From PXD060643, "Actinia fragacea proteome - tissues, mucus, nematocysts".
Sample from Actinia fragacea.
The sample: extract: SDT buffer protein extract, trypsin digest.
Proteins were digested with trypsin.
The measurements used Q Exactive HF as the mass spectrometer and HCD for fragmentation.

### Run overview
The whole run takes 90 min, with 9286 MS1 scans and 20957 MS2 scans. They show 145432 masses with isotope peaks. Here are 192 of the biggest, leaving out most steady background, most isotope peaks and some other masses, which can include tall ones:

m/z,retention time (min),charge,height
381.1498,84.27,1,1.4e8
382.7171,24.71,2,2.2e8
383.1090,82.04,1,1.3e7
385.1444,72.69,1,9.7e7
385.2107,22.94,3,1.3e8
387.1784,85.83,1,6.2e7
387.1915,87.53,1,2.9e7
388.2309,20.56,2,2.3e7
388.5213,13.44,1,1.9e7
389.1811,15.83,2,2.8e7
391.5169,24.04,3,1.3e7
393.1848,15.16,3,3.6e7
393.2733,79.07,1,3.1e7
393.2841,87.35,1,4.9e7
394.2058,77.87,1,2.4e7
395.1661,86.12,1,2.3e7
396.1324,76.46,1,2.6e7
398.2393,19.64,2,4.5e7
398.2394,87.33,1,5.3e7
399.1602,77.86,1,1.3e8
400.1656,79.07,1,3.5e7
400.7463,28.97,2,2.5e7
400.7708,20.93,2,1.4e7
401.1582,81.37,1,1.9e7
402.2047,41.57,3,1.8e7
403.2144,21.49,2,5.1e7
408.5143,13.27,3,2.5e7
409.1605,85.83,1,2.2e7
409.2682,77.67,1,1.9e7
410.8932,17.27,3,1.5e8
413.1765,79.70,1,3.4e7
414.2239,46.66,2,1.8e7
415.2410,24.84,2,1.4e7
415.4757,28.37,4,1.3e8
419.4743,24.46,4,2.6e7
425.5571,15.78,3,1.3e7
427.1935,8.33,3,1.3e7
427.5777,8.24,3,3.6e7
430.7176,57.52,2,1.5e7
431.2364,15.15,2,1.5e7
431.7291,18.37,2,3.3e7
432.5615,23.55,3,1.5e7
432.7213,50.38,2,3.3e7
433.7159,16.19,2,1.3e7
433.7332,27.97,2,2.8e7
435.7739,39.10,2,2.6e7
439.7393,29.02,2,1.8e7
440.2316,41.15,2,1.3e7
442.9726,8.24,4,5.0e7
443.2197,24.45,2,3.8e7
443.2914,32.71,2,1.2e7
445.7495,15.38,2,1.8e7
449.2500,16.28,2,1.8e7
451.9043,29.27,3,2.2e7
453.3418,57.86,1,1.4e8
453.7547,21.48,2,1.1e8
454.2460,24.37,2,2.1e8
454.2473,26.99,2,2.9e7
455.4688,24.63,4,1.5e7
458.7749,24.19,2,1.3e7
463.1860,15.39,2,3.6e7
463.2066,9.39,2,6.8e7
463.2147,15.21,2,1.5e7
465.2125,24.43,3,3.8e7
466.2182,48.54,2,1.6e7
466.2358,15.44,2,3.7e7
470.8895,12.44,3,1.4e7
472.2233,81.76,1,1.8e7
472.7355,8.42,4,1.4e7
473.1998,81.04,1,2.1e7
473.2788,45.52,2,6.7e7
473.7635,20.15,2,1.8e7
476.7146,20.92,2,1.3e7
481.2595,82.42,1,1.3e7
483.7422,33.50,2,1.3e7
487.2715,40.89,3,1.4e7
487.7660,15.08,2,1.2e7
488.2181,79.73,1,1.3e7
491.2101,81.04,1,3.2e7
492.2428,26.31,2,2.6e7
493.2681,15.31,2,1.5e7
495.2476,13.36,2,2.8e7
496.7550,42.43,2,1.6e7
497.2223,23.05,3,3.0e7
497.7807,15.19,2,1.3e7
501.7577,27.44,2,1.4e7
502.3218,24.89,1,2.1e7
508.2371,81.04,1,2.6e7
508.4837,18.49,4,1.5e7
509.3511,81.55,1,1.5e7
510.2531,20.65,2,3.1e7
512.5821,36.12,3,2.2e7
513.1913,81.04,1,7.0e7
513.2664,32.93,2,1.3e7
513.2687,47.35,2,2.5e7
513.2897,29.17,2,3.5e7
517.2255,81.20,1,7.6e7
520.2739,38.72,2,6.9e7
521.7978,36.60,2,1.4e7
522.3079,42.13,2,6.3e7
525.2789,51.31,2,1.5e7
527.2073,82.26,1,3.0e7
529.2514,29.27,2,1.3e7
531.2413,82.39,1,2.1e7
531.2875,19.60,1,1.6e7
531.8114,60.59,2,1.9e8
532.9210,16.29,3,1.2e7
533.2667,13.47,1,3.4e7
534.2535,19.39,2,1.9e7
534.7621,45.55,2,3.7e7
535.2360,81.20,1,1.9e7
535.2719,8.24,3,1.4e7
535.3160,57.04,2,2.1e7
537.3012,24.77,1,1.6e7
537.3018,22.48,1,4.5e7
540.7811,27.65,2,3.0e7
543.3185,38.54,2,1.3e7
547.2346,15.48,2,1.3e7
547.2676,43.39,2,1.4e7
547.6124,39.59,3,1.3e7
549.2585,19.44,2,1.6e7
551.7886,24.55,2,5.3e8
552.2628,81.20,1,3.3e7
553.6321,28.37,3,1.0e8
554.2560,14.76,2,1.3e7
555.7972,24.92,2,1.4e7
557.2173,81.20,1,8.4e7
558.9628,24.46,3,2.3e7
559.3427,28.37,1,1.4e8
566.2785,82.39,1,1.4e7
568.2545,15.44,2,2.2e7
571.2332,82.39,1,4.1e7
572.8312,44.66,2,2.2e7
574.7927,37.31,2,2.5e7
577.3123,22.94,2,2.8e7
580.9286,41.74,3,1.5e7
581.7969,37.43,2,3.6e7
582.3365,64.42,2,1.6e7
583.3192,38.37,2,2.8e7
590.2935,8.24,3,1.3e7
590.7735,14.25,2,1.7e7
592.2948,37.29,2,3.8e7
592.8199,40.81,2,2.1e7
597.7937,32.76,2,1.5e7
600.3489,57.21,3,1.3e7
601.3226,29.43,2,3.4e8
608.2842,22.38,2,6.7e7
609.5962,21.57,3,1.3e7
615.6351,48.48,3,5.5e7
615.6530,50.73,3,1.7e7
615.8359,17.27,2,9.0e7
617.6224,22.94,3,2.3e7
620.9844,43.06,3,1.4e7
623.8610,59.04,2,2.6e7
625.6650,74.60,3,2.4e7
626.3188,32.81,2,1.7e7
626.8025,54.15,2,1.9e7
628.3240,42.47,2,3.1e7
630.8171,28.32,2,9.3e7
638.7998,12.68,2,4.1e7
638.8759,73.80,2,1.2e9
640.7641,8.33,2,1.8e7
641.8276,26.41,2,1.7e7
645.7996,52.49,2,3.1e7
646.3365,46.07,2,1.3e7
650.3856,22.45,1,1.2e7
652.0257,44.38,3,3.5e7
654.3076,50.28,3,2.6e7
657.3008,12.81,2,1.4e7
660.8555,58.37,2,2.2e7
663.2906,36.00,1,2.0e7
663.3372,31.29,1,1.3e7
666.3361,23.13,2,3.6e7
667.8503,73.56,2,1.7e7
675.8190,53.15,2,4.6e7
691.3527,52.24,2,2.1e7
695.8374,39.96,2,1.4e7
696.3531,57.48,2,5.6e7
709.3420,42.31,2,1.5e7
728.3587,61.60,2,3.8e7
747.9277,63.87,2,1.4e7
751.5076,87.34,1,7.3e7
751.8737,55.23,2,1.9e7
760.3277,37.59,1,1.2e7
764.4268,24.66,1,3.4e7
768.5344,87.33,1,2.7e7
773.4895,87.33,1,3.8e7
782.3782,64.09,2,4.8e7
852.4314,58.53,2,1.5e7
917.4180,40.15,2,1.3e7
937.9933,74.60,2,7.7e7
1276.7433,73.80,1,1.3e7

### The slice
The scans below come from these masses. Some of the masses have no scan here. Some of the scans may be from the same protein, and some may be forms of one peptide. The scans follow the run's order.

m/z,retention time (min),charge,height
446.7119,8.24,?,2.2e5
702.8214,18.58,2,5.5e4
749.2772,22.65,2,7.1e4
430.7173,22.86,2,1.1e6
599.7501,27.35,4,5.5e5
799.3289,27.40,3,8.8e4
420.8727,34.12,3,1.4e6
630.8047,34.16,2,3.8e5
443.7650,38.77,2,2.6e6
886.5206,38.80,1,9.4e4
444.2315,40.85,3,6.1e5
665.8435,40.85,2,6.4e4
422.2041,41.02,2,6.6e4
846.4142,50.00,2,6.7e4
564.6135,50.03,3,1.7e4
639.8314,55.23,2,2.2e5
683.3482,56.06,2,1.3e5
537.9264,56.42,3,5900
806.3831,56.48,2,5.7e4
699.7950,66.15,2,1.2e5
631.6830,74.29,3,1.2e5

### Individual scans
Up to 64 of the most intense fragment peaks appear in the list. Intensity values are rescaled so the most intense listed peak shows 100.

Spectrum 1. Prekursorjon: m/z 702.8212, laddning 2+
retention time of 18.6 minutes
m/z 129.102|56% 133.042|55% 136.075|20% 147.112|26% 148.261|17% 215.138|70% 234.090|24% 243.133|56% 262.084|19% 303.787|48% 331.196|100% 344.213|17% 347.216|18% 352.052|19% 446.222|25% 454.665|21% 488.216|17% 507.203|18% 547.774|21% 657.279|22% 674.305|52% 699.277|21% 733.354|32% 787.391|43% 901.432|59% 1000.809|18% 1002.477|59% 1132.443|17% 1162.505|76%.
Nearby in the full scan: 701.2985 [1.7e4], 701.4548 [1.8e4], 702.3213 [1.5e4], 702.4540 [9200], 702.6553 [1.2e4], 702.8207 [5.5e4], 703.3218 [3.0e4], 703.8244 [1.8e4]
Top candidate: LEC(+57.02)TNLNNDPSK, 0.99
Ion assignments: [(129.102, "y1-H2O"), (133.042, "imm. C(cam)"), (147.112, "y1"), (215.138, "a2"), (234.090, "internal-C(+57.02)T-CO"), (243.133, "b2"), (262.084, "internal-C(+57.02)T"), (331.196, "y3"), (446.222, "y4"), (657.279, "y6-NH3"), (674.305, "y6"), (787.391, "y7"), (901.432, "y8"), (1002.477, "y9"), (1162.505, "y10")]

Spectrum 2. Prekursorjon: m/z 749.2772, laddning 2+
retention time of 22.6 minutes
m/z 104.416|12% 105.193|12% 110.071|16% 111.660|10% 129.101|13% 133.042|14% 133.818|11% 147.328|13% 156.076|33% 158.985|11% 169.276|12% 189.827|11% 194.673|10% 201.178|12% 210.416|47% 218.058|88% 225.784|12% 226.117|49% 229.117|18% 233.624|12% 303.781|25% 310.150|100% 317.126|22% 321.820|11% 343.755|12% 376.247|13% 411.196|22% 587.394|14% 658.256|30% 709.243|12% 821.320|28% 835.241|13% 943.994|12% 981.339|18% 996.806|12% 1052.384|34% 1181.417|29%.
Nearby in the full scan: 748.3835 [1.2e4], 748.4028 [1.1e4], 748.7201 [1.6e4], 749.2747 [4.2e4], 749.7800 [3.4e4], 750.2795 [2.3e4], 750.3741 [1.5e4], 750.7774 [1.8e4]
Top candidate: GC(+57.02)VEAC(+57.02)YC(+57.02)STPGH, 0.99
Ion assignments: [(110.071, "imm. H"), (133.042, "imm. C(cam)"), (156.076, "y1"), (218.058, "b2"), (229.117, "internal-VE"), (310.150, "y3"), (317.126, "b3"), (411.196, "y4"), (658.256, "y6"), (821.320, "y7"), (1052.384, "y9"), (1181.417, "y10")]

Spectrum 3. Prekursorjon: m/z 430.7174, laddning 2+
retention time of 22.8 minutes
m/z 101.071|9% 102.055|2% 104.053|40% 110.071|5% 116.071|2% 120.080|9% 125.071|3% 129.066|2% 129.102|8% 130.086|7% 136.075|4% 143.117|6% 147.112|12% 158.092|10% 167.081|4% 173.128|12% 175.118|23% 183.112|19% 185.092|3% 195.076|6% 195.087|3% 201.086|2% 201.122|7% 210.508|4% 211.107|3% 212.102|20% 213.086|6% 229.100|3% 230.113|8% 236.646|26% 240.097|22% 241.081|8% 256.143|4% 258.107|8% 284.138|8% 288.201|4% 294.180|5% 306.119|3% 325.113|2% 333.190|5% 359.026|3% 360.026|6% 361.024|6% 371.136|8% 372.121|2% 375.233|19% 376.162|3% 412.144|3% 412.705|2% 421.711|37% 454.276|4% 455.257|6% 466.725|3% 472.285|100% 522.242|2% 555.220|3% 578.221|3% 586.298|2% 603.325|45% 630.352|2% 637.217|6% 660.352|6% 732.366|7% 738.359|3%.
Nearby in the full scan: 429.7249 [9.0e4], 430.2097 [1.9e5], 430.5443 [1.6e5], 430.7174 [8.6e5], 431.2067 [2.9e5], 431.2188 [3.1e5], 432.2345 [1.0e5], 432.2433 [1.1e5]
Top candidate: QEMPSIR, 0.99
Ion assignments: [(101.071, "a1"), (102.055, "imm. E"), (104.053, "imm. M"), (158.092, "y1-NH3"), (167.081, "internal-PS-H2O"), (173.128, "internal-SI-CO"), (175.118, "y1"), (183.112, "internal-SI-H2O"), (185.092, "internal-PS"), (201.122, "internal-SI"), (229.100, "internal-MP"), (230.113, "a2"), (236.646, "y4++"), (240.097, "b2-H2O"), (241.081, "b2-NH3"), (258.107, "b2"), (288.201, "y2"), (371.136, "b3-H2O"), (372.121, "b3-NH3"), (375.233, "y3"), (421.711, "prec-H2O++"), (454.276, "y4-H2O"), (455.257, "y4-NH3"), (472.285, "y4"), (555.220, "b5-H2O"), (586.298, "y5-NH3"), (603.325, "y5"), (732.366, "y6")]

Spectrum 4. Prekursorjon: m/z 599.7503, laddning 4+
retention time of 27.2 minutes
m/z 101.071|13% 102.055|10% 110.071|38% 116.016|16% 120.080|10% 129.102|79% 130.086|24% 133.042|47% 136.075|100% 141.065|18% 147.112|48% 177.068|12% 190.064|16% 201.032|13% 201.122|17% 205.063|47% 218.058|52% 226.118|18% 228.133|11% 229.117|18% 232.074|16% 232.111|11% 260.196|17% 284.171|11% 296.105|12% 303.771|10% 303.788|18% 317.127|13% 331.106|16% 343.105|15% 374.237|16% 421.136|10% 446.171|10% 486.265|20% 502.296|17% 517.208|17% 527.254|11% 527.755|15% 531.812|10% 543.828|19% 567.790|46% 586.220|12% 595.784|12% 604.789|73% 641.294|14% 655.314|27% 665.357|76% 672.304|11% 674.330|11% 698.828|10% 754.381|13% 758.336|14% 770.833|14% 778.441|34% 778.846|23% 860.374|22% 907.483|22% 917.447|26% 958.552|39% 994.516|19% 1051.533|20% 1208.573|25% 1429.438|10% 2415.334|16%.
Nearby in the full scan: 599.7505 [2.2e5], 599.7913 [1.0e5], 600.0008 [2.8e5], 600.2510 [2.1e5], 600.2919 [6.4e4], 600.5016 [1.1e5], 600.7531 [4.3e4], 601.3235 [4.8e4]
Against scan 2, this peptide measures about 898.43 Da heavier. Shared peaks include that scan's b2 and b3. Shifted by that mass: scan 2's y3 to 1208.573 (y10 here).
Top candidate: GC(+57.02)VEAC(+57.02)YC(+57.02)STPGHYLNNEHK, 0.99
Ion assignments: [(102.055, "imm. E"), (110.071, "imm. H"), (129.102, "y1-H2O"), (130.086, "y1-NH3"), (133.042, "imm. C(cam)"), (136.075, "imm. Y"), (147.112, "y1"), (190.064, "a2"), (201.122, "internal-VE-CO"), (218.058, "b2"), (228.133, "internal-LN"), (229.117, "internal-VE"), (232.074, "internal-AC(+57.02)"), (284.171, "y2"), (317.127, "b3"), (446.171, "b4"), (517.208, "b5"), (527.254, "y4"), (527.755, "y8++"), (595.784, "y10-H2O++"), (604.789, "y10++"), (641.294, "y5"), (655.314, "y11++"), (698.828, "y12++"), (754.381, "y6"), (778.846, "y13++"), (860.374, "y14++"), (917.447, "y7"), (1208.573, "y10")]
Likely co-fragmented peptide: M(+15.99)GSEIYQNLK, 2+, precursor 599.79. Ions: b2 205.063, y2 260.196, y3 374.237, b4 421.136, y4 502.296, y5 665.357, y6 778.441, y7 907.483, y8 994.516, y9 1051.533

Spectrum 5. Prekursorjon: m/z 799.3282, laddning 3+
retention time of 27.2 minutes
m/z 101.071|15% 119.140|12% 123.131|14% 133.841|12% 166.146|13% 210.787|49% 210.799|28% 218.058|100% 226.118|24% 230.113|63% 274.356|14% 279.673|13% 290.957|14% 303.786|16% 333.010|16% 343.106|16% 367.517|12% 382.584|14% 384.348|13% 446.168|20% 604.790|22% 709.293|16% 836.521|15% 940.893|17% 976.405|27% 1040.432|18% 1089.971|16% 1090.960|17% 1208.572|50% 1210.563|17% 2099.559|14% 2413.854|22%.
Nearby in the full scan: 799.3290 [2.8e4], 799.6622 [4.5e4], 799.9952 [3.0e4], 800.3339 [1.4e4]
Same neutral mass as scan 4, in a different charge state and at about the same time. Recurring here: that scan's b2, b4, y10 and y10++.
Top candidate: GC(+57.02)VEAC(+57.02)YC(+57.02)STPGHYLNNEHK, 0.60
Ion assignments: [(218.058, "b2"), (446.168, "b4"), (604.790, "y10++"), (1040.432, "y17++"), (1089.971, "y18++"), (1208.572, "y10")]

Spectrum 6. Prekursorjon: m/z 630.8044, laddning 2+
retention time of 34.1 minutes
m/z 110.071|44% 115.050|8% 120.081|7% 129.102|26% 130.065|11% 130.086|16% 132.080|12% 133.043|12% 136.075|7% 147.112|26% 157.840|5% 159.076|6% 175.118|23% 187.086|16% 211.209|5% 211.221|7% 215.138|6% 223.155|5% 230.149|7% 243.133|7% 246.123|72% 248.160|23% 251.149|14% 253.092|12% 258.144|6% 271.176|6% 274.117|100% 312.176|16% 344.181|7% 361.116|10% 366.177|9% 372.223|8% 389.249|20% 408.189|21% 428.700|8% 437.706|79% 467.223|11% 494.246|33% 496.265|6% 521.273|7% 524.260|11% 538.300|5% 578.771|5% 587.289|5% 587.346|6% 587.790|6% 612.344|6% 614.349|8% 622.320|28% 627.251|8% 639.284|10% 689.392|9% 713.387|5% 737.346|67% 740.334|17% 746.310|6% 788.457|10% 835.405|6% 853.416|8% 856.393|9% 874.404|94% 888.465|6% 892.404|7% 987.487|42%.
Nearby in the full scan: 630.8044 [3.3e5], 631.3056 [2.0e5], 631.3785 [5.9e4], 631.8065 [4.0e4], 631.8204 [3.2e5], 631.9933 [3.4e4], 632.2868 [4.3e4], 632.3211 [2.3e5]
Top candidate: SWLHDTLC(+57.02)TK, 0.99
Ion assignments: [(110.071, "imm. H"), (129.102, "y1-H2O"), (130.086, "y1-NH3"), (133.043, "imm. C(cam)"), (147.112, "y1"), (215.138, "internal-TL"), (223.155, "internal-LH-CO"), (230.149, "y2-H2O"), (246.123, "a2"), (248.160, "y2"), (251.149, "internal-LH"), (253.092, "internal-HD"), (274.117, "b2"), (366.177, "internal-LHD"), (408.189, "y3"), (428.700, "y7-H2O++"), (437.706, "y7++"), (467.223, "internal-LHDT"), (494.246, "y8++"), (496.265, "a4"), (521.273, "y4"), (524.260, "b4"), (578.771, "y9-NH3++"), (587.289, "y9++"), (587.790, "y9++ M+1"), (622.320, "y5"), (639.284, "b5"), (737.346, "y6"), (740.334, "b6"), (835.405, "b7-H2O"), (853.416, "b7"), (856.393, "y7-H2O"), (874.404, "y7"), (987.487, "y8")]

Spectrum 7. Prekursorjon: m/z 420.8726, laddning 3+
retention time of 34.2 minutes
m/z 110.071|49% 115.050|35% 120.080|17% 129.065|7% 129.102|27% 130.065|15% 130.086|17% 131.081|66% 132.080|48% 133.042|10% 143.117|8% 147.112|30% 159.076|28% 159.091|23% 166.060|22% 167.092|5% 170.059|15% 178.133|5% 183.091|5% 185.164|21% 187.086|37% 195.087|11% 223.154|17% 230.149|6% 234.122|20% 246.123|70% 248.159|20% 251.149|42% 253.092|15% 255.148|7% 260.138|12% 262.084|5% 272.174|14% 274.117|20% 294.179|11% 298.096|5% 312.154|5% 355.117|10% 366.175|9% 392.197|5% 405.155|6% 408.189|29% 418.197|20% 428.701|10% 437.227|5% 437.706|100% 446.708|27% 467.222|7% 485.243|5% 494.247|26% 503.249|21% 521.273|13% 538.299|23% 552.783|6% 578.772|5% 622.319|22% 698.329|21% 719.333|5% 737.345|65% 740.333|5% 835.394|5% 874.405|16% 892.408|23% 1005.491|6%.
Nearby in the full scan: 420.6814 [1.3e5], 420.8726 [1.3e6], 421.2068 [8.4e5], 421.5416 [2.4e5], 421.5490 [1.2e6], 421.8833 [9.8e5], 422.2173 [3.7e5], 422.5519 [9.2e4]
The same neutral mass as scan 6, in a different charge state and at about the same time. Recurring here: scan 6's y2, y3, y4, y5, y6, y7, y7++ and y8++.
Top candidate: SWLHDTLC(+57.02)TK, 0.99
Ion assignments: [(110.071, "imm. H"), (129.102, "y1-H2O"), (130.086, "y1-NH3"), (133.042, "imm. C(cam)"), (147.112, "y1"), (159.091, "imm. W"), (223.154, "internal-LH-CO"), (230.149, "y2-H2O"), (246.123, "a2"), (248.159, "y2"), (251.149, "internal-LH"), (253.092, "internal-HD"), (262.084, "internal-C(+57.02)T"), (274.117, "b2"), (366.175, "internal-LHD"), (408.189, "y3"), (428.701, "y7-H2O++"), (437.227, "internal-WLH"), (437.706, "y7++"), (467.222, "internal-LHDT"), (485.243, "y8-H2O++"), (494.247, "y8++"), (521.273, "y4"), (578.772, "y9-NH3++"), (622.319, "y5"), (719.333, "y6-H2O"), (737.345, "y6"), (740.333, "b6"), (874.405, "y7")]

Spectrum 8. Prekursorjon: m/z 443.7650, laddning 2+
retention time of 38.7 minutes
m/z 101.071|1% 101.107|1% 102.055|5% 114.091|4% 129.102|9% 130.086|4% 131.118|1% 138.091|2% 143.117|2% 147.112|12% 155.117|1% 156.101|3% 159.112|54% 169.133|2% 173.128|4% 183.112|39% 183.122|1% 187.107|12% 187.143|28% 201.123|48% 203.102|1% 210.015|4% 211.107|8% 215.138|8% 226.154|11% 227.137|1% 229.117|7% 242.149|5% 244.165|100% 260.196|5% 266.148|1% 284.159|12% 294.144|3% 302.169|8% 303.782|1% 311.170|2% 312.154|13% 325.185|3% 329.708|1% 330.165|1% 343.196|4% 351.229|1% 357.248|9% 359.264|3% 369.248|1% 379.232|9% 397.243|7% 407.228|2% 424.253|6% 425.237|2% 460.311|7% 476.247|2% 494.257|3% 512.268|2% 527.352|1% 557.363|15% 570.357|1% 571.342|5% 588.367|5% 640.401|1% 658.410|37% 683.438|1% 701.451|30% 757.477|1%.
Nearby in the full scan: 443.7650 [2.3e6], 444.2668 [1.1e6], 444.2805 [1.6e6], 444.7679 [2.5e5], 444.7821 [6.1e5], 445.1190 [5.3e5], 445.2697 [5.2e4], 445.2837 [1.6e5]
Top candidate: EVTISLPK, 0.98
Ion assignments: [(101.107, "imm. K"), (102.055, "a1"), (129.102, "y1-H2O"), (130.086, "y1-NH3"), (147.112, "y1"), (187.143, "internal-TI-CO"), (201.123, "a2"), (211.107, "b2-H2O"), (215.138, "internal-TI"), (226.154, "y2-H2O"), (227.137, "y2-NH3"), (229.117, "b2"), (244.165, "y2"), (302.169, "a3"), (312.154, "b3-H2O"), (329.708, "y6++"), (330.165, "b3"), (357.248, "y3"), (425.237, "b4-H2O"), (512.268, "b5-H2O"), (557.363, "y5"), (640.401, "y6-H2O"), (658.410, "y6"), (757.477, "y7")]

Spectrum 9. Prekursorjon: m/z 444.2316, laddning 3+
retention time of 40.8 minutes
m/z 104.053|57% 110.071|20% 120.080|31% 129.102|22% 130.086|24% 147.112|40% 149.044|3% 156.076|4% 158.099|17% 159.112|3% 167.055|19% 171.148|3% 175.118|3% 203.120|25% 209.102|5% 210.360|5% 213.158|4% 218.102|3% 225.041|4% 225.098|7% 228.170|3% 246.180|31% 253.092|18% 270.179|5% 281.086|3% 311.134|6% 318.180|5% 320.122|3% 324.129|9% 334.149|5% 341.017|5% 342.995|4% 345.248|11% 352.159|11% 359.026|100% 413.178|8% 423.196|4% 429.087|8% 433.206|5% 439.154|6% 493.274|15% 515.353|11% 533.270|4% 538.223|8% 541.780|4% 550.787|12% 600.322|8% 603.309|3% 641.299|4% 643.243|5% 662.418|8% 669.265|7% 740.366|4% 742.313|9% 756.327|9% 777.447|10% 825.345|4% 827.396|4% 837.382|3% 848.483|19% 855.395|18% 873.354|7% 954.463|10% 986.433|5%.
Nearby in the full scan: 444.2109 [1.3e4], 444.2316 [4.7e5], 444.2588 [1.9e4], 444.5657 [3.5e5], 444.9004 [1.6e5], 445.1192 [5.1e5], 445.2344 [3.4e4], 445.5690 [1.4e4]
Top candidate: MVDHADFGLVVK, 0.99
Ion assignments: [(104.053, "imm. M"), (110.071, "imm. H"), (120.080, "imm. F"), (129.102, "y1-H2O"), (130.086, "y1-NH3"), (147.112, "y1"), (203.120, "a2"), (209.102, "internal-HA"), (213.158, "internal-LV"), (225.098, "internal-DH-CO"), (228.170, "y2-H2O"), (246.180, "y2"), (253.092, "internal-DH"), (270.179, "internal-GLV"), (318.180, "internal-FGL"), (320.122, "internal-DFG"), (324.129, "internal-DHA"), (345.248, "y3"), (352.159, "internal-VDH"), (423.196, "internal-VDHA"), (433.206, "internal-DFGL"), (439.154, "internal-DHAD"), (493.274, "y9++"), (515.353, "y5"), (541.780, "y10-H2O++"), (550.787, "y10++"), (600.322, "y11++"), (662.418, "y6"), (669.265, "b6"), (777.447, "y7"), (848.483, "y8"), (873.354, "b8"), (986.433, "b9")]

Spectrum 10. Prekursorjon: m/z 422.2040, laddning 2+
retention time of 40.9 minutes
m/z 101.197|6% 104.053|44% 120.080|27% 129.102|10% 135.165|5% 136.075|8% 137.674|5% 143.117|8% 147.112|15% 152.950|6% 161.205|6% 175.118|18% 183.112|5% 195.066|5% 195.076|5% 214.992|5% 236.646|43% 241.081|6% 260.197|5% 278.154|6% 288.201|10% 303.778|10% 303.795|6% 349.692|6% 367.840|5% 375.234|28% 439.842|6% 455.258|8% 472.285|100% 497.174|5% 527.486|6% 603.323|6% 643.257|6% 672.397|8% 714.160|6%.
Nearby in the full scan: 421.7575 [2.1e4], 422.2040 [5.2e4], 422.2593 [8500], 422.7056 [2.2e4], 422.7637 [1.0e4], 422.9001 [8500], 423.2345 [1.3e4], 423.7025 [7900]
Compared with scan 3, this peptide measures about 17.03 Da lighter. Shared peaks include scan 3's y1, y2, y3, y4, y4++ and y5. Moved by the same mass: that scan's b2 to 241.081.
Top candidate: (-17.03)-QEMPSIR, 0.99
Ion assignments: [(104.053, "imm. M"), (175.118, "y1"), (236.646, "y4++"), (241.081, "b2"), (288.201, "y2"), (375.234, "y3"), (455.258, "y4-NH3"), (472.285, "y4"), (603.323, "y5")]

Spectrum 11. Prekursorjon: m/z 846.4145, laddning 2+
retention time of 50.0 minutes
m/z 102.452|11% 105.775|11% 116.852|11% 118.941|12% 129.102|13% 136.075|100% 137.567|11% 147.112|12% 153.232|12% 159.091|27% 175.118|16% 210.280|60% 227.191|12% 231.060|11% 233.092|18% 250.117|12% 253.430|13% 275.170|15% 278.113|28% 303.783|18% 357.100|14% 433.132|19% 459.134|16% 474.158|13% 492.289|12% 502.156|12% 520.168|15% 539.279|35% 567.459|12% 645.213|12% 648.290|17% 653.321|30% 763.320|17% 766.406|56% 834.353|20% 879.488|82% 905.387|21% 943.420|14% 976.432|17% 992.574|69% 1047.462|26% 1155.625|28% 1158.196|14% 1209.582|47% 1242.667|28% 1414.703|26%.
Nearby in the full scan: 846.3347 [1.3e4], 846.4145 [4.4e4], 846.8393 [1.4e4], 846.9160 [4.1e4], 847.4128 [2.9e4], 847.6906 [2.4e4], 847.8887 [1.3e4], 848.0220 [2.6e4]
Top candidate: YNGDSYIILNTYQK, 0.99
Ion assignments: [(129.102, "y1-H2O"), (136.075, "imm. Y"), (147.112, "y1"), (250.117, "a2"), (275.170, "y2"), (278.113, "b2"), (433.132, "b4-NH3"), (520.168, "b5-NH3"), (539.279, "y4"), (653.321, "y5"), (766.406, "y6"), (879.488, "y7"), (992.574, "y8"), (1155.625, "y9"), (1242.667, "y10"), (1414.703, "y12")]

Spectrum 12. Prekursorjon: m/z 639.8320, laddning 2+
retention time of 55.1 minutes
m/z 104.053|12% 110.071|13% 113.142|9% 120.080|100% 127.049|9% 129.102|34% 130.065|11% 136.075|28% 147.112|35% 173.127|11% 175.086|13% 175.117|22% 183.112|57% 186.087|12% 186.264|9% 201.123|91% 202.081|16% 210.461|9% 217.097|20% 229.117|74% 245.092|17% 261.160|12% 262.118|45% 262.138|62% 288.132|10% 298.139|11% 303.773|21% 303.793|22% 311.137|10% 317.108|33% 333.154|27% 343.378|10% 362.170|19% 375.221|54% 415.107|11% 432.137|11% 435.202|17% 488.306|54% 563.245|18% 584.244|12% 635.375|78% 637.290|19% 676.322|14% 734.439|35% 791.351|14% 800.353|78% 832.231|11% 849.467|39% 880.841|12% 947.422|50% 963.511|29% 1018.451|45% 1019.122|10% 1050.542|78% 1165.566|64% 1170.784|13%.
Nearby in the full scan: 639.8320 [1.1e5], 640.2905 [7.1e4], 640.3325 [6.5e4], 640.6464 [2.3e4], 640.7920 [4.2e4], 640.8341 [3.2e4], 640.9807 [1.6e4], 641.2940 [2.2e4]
Top candidate: LDSNDVFILDK, 0.99
Ion assignments: [(120.080, "imm. F"), (129.102, "y1-H2O"), (147.112, "y1"), (201.123, "a2"), (202.081, "internal-SN"), (229.117, "b2"), (261.160, "internal-FI"), (262.138, "y2"), (298.139, "b3-H2O"), (317.108, "internal-DSN"), (362.170, "internal-DVF"), (375.221, "y3"), (432.137, "internal-DSND"), (488.306, "y4"), (635.375, "y5"), (734.439, "y6"), (791.351, "b7"), (849.467, "y7"), (963.511, "y8"), (1050.542, "y9"), (1165.566, "y10")]

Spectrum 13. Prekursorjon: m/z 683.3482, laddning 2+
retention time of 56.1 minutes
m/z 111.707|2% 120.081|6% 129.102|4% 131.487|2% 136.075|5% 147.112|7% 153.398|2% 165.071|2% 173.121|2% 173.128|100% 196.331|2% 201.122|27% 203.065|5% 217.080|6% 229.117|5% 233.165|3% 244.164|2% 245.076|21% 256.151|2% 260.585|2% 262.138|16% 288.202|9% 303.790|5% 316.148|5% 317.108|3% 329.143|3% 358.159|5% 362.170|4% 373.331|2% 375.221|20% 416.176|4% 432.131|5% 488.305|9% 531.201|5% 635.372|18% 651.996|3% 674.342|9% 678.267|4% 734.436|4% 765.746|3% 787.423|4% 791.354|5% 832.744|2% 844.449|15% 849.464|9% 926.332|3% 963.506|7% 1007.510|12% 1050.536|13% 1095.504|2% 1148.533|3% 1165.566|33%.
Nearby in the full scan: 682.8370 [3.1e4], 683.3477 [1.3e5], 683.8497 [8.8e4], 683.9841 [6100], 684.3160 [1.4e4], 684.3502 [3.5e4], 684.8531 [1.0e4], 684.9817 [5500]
Relative to scan 12, the neutral mass is about 87.03 Da heavier. Recurring here: that scan's y3, y4, y5, y6, y7, y8, y9 and y10. Shifted by that mass: scan 12's b2 to 316.148 (b3 here).
Top candidate: SLDSNDVFILDK, 0.99
Ion assignments: [(120.081, "imm. F"), (129.102, "y1-H2O"), (147.112, "y1"), (173.128, "a2"), (201.122, "b2"), (203.065, "internal-DS"), (229.117, "internal-LD"), (262.138, "y2"), (316.148, "b3"), (317.108, "internal-DSN"), (329.143, "internal-NDV"), (362.170, "internal-DVF"), (375.221, "y3"), (416.176, "internal-SNDV"), (432.131, "internal-DSND"), (488.305, "y4"), (635.372, "y5"), (674.342, "prec-H2O++"), (734.436, "y6"), (849.464, "y7"), (963.506, "y8"), (1050.536, "y9"), (1148.533, "y10-NH3"), (1165.566, "y10")]

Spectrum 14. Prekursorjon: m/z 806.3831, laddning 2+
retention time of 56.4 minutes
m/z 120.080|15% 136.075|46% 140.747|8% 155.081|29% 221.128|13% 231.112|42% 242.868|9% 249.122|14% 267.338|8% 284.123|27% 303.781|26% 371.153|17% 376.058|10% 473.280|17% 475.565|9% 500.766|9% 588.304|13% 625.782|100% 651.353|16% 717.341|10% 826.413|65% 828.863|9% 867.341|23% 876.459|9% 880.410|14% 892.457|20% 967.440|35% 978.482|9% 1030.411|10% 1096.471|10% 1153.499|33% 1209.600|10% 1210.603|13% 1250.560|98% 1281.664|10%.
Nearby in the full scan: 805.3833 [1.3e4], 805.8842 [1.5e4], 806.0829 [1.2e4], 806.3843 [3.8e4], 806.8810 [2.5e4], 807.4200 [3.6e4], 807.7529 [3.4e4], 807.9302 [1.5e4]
Top candidate: FTLPGESYEDALNR, 0.99
Ion assignments: [(120.080, "imm. F"), (136.075, "imm. Y"), (155.081, "internal-PG"), (221.128, "a2"), (231.112, "b2-H2O"), (249.122, "b2"), (284.123, "internal-PGE"), (371.153, "internal-PGES"), (473.280, "y4"), (588.304, "y5"), (625.782, "y11++"), (717.341, "y6"), (880.410, "y7"), (967.440, "y8"), (1096.471, "y9"), (1153.499, "y10"), (1250.560, "y11")]

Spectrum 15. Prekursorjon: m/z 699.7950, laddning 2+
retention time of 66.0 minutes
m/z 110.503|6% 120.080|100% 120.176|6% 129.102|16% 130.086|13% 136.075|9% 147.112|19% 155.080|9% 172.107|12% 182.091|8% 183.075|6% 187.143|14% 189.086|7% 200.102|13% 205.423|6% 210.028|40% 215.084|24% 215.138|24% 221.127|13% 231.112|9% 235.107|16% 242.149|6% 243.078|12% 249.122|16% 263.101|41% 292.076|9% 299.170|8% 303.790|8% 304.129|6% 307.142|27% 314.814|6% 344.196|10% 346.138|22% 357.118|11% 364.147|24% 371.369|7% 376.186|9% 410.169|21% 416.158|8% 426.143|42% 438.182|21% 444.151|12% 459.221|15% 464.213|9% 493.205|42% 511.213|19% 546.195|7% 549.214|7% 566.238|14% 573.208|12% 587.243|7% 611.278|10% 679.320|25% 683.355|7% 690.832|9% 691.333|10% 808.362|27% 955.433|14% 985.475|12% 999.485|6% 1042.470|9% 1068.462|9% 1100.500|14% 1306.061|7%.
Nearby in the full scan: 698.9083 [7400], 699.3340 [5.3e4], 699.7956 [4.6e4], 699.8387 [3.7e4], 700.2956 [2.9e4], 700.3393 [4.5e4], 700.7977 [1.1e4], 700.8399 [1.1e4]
Top candidate: C(+39.99)VNSFELQMC(+57.02)K, 0.75
Ion assignments: [(120.080, "imm. F"), (129.102, "y1-H2O"), (130.086, "y1-NH3"), (147.112, "y1"), (215.084, "a2"), (243.078, "b2"), (307.142, "y2"), (346.138, "internal-SFE-H2O"), (357.118, "b3"), (364.147, "internal-SFE"), (416.158, "a4"), (426.143, "b4-H2O"), (438.182, "y3"), (444.151, "b4"), (549.214, "y4-NH3"), (566.238, "y4"), (573.208, "b5-H2O"), (679.320, "y5"), (808.362, "y6"), (955.433, "y7"), (1042.470, "y8")]

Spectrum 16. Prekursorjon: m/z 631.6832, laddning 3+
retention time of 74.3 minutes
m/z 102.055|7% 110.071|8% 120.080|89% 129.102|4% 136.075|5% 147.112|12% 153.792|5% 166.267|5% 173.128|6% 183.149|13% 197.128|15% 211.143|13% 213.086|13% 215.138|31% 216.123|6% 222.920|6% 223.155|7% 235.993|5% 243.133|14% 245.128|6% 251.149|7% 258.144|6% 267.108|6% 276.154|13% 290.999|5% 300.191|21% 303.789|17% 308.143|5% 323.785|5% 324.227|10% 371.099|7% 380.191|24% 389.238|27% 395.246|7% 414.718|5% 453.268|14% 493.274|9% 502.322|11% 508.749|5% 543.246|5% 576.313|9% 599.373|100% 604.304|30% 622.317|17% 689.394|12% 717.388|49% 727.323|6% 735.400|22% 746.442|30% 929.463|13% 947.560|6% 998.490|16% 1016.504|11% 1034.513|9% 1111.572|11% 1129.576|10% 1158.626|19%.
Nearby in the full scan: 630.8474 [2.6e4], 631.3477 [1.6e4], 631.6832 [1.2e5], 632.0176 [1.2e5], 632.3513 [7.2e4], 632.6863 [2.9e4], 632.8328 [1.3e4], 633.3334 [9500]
Top candidate: ELLEHIPDSLFPILEK, 0.99
Ion assignments: [(102.055, "a1"), (110.071, "imm. H"), (120.080, "imm. F"), (129.102, "y1-H2O"), (147.112, "y1"), (183.149, "internal-IP-CO"), (211.143, "internal-IP"), (213.086, "internal-PD"), (215.138, "a2"), (223.155, "internal-HI-CO"), (243.133, "b2"), (245.128, "internal-FP"), (251.149, "internal-HI"), (258.144, "y2-H2O"), (267.108, "internal-EH"), (276.154, "y2"), (300.191, "y5++"), (324.227, "internal-PIL"), (380.191, "internal-LEH"), (389.238, "y3"), (453.268, "internal-PILE"), (493.274, "internal-LLEH"), (502.322, "y4"), (508.749, "b9-H2O++"), (599.373, "y5"), (604.304, "b5-H2O"), (622.317, "b5"), (717.388, "b6-H2O"), (735.400, "b6"), (746.442, "y6"), (929.463, "b8-H2O"), (1016.504, "b9-H2O"), (1034.513, "b9"), (1129.576, "b10-H2O"), (1158.626, "y10")]

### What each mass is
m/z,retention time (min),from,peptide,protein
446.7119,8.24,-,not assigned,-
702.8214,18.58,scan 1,LEC(+57.02)TNLNNDPSK,Mucin-5AC-like (A0A6P8HLS4)
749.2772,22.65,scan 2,GC(+57.02)VEAC(+57.02)YC(+57.02)STPGH,Mucin-5AC-like (A0A6P8HLS4)
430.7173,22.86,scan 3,QEMPSIR,Mucin-5AC-like (A0A6P8HLS4)
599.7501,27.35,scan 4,GC(+57.02)VEAC(+57.02)YC(+57.02)STPGHYLNNEHK,Mucin-5AC-like (A0A6P8HLS4)
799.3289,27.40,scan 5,GC(+57.02)VEAC(+57.02)YC(+57.02)STPGHYLNNEHK (uncertain),"Mucin-5AC-like (A0A6P8HLS4), if the peptide is right"
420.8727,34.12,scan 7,SWLHDTLC(+57.02)TK,Mucin-5AC-like (A0A6P8HLS4)
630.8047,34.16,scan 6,SWLHDTLC(+57.02)TK,Mucin-5AC-like (A0A6P8HLS4)
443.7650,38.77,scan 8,EVTISLPK,Mucin-5AC-like (A0A6P8HLS4)
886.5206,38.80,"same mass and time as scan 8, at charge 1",EVTISLPK,Mucin-5AC-like (A0A6P8HLS4)
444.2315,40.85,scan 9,MVDHADFGLVVK,Mucin-5AC-like (A0A6P8HLS4)
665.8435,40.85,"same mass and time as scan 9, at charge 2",MVDHADFGLVVK,Mucin-5AC-like (A0A6P8HLS4)
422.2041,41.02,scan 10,(-17.03)-QEMPSIR,Mucin-5AC-like (A0A6P8HLS4)
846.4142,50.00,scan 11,YNGDSYIILNTYQK,Gelsolin-like protein 1 (A0A6P8IA26)
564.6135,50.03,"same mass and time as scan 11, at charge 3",YNGDSYIILNTYQK,Gelsolin-like protein 1 (A0A6P8IA26)
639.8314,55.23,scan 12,LDSNDVFILDK,Gelsolin-like protein 1 (A0A6P8IA26)
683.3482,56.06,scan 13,SLDSNDVFILDK,Gelsolin-like protein 1 (A0A6P8IA26)
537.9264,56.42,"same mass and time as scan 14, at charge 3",FTLPGESYEDALNR,Mucin-5AC-like (A0A6P8HLS4)
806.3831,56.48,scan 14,FTLPGESYEDALNR,Mucin-5AC-like (A0A6P8HLS4)
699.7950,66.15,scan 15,C(+39.99)VNSFELQMC(+57.02)K (uncertain),"Mucin-5AC-like (A0A6P8HLS4), if the peptide is right"
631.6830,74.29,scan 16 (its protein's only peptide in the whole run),ELLEHIPDSLFPILEK,Uncharacterized protein LOC116290211 (A0A6P8H9E5) (rests on one peptide)

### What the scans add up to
- Scans 1, 2, 3, 4, 6, 7, 8, 9, 10 and 14: 8 peptides of Mucin-5AC-like (LOC116293413, A0A6P8HLS4, Actinia tenebrosa). These scans cover residues 634-640, 717-726, 735-748, 839-850, 1236-1255, 1419-1430 and 1445-1452 of its 1848 residues. Scans 5 and 15 may belong here too.
- Scans 11, 12 and 13: 3 peptides of Gelsolin-like protein 1 (LOC116300248, A0A6P8IA26, Actinia tenebrosa). These scans cover residues 71-84 and 191-202 of its 366 residues.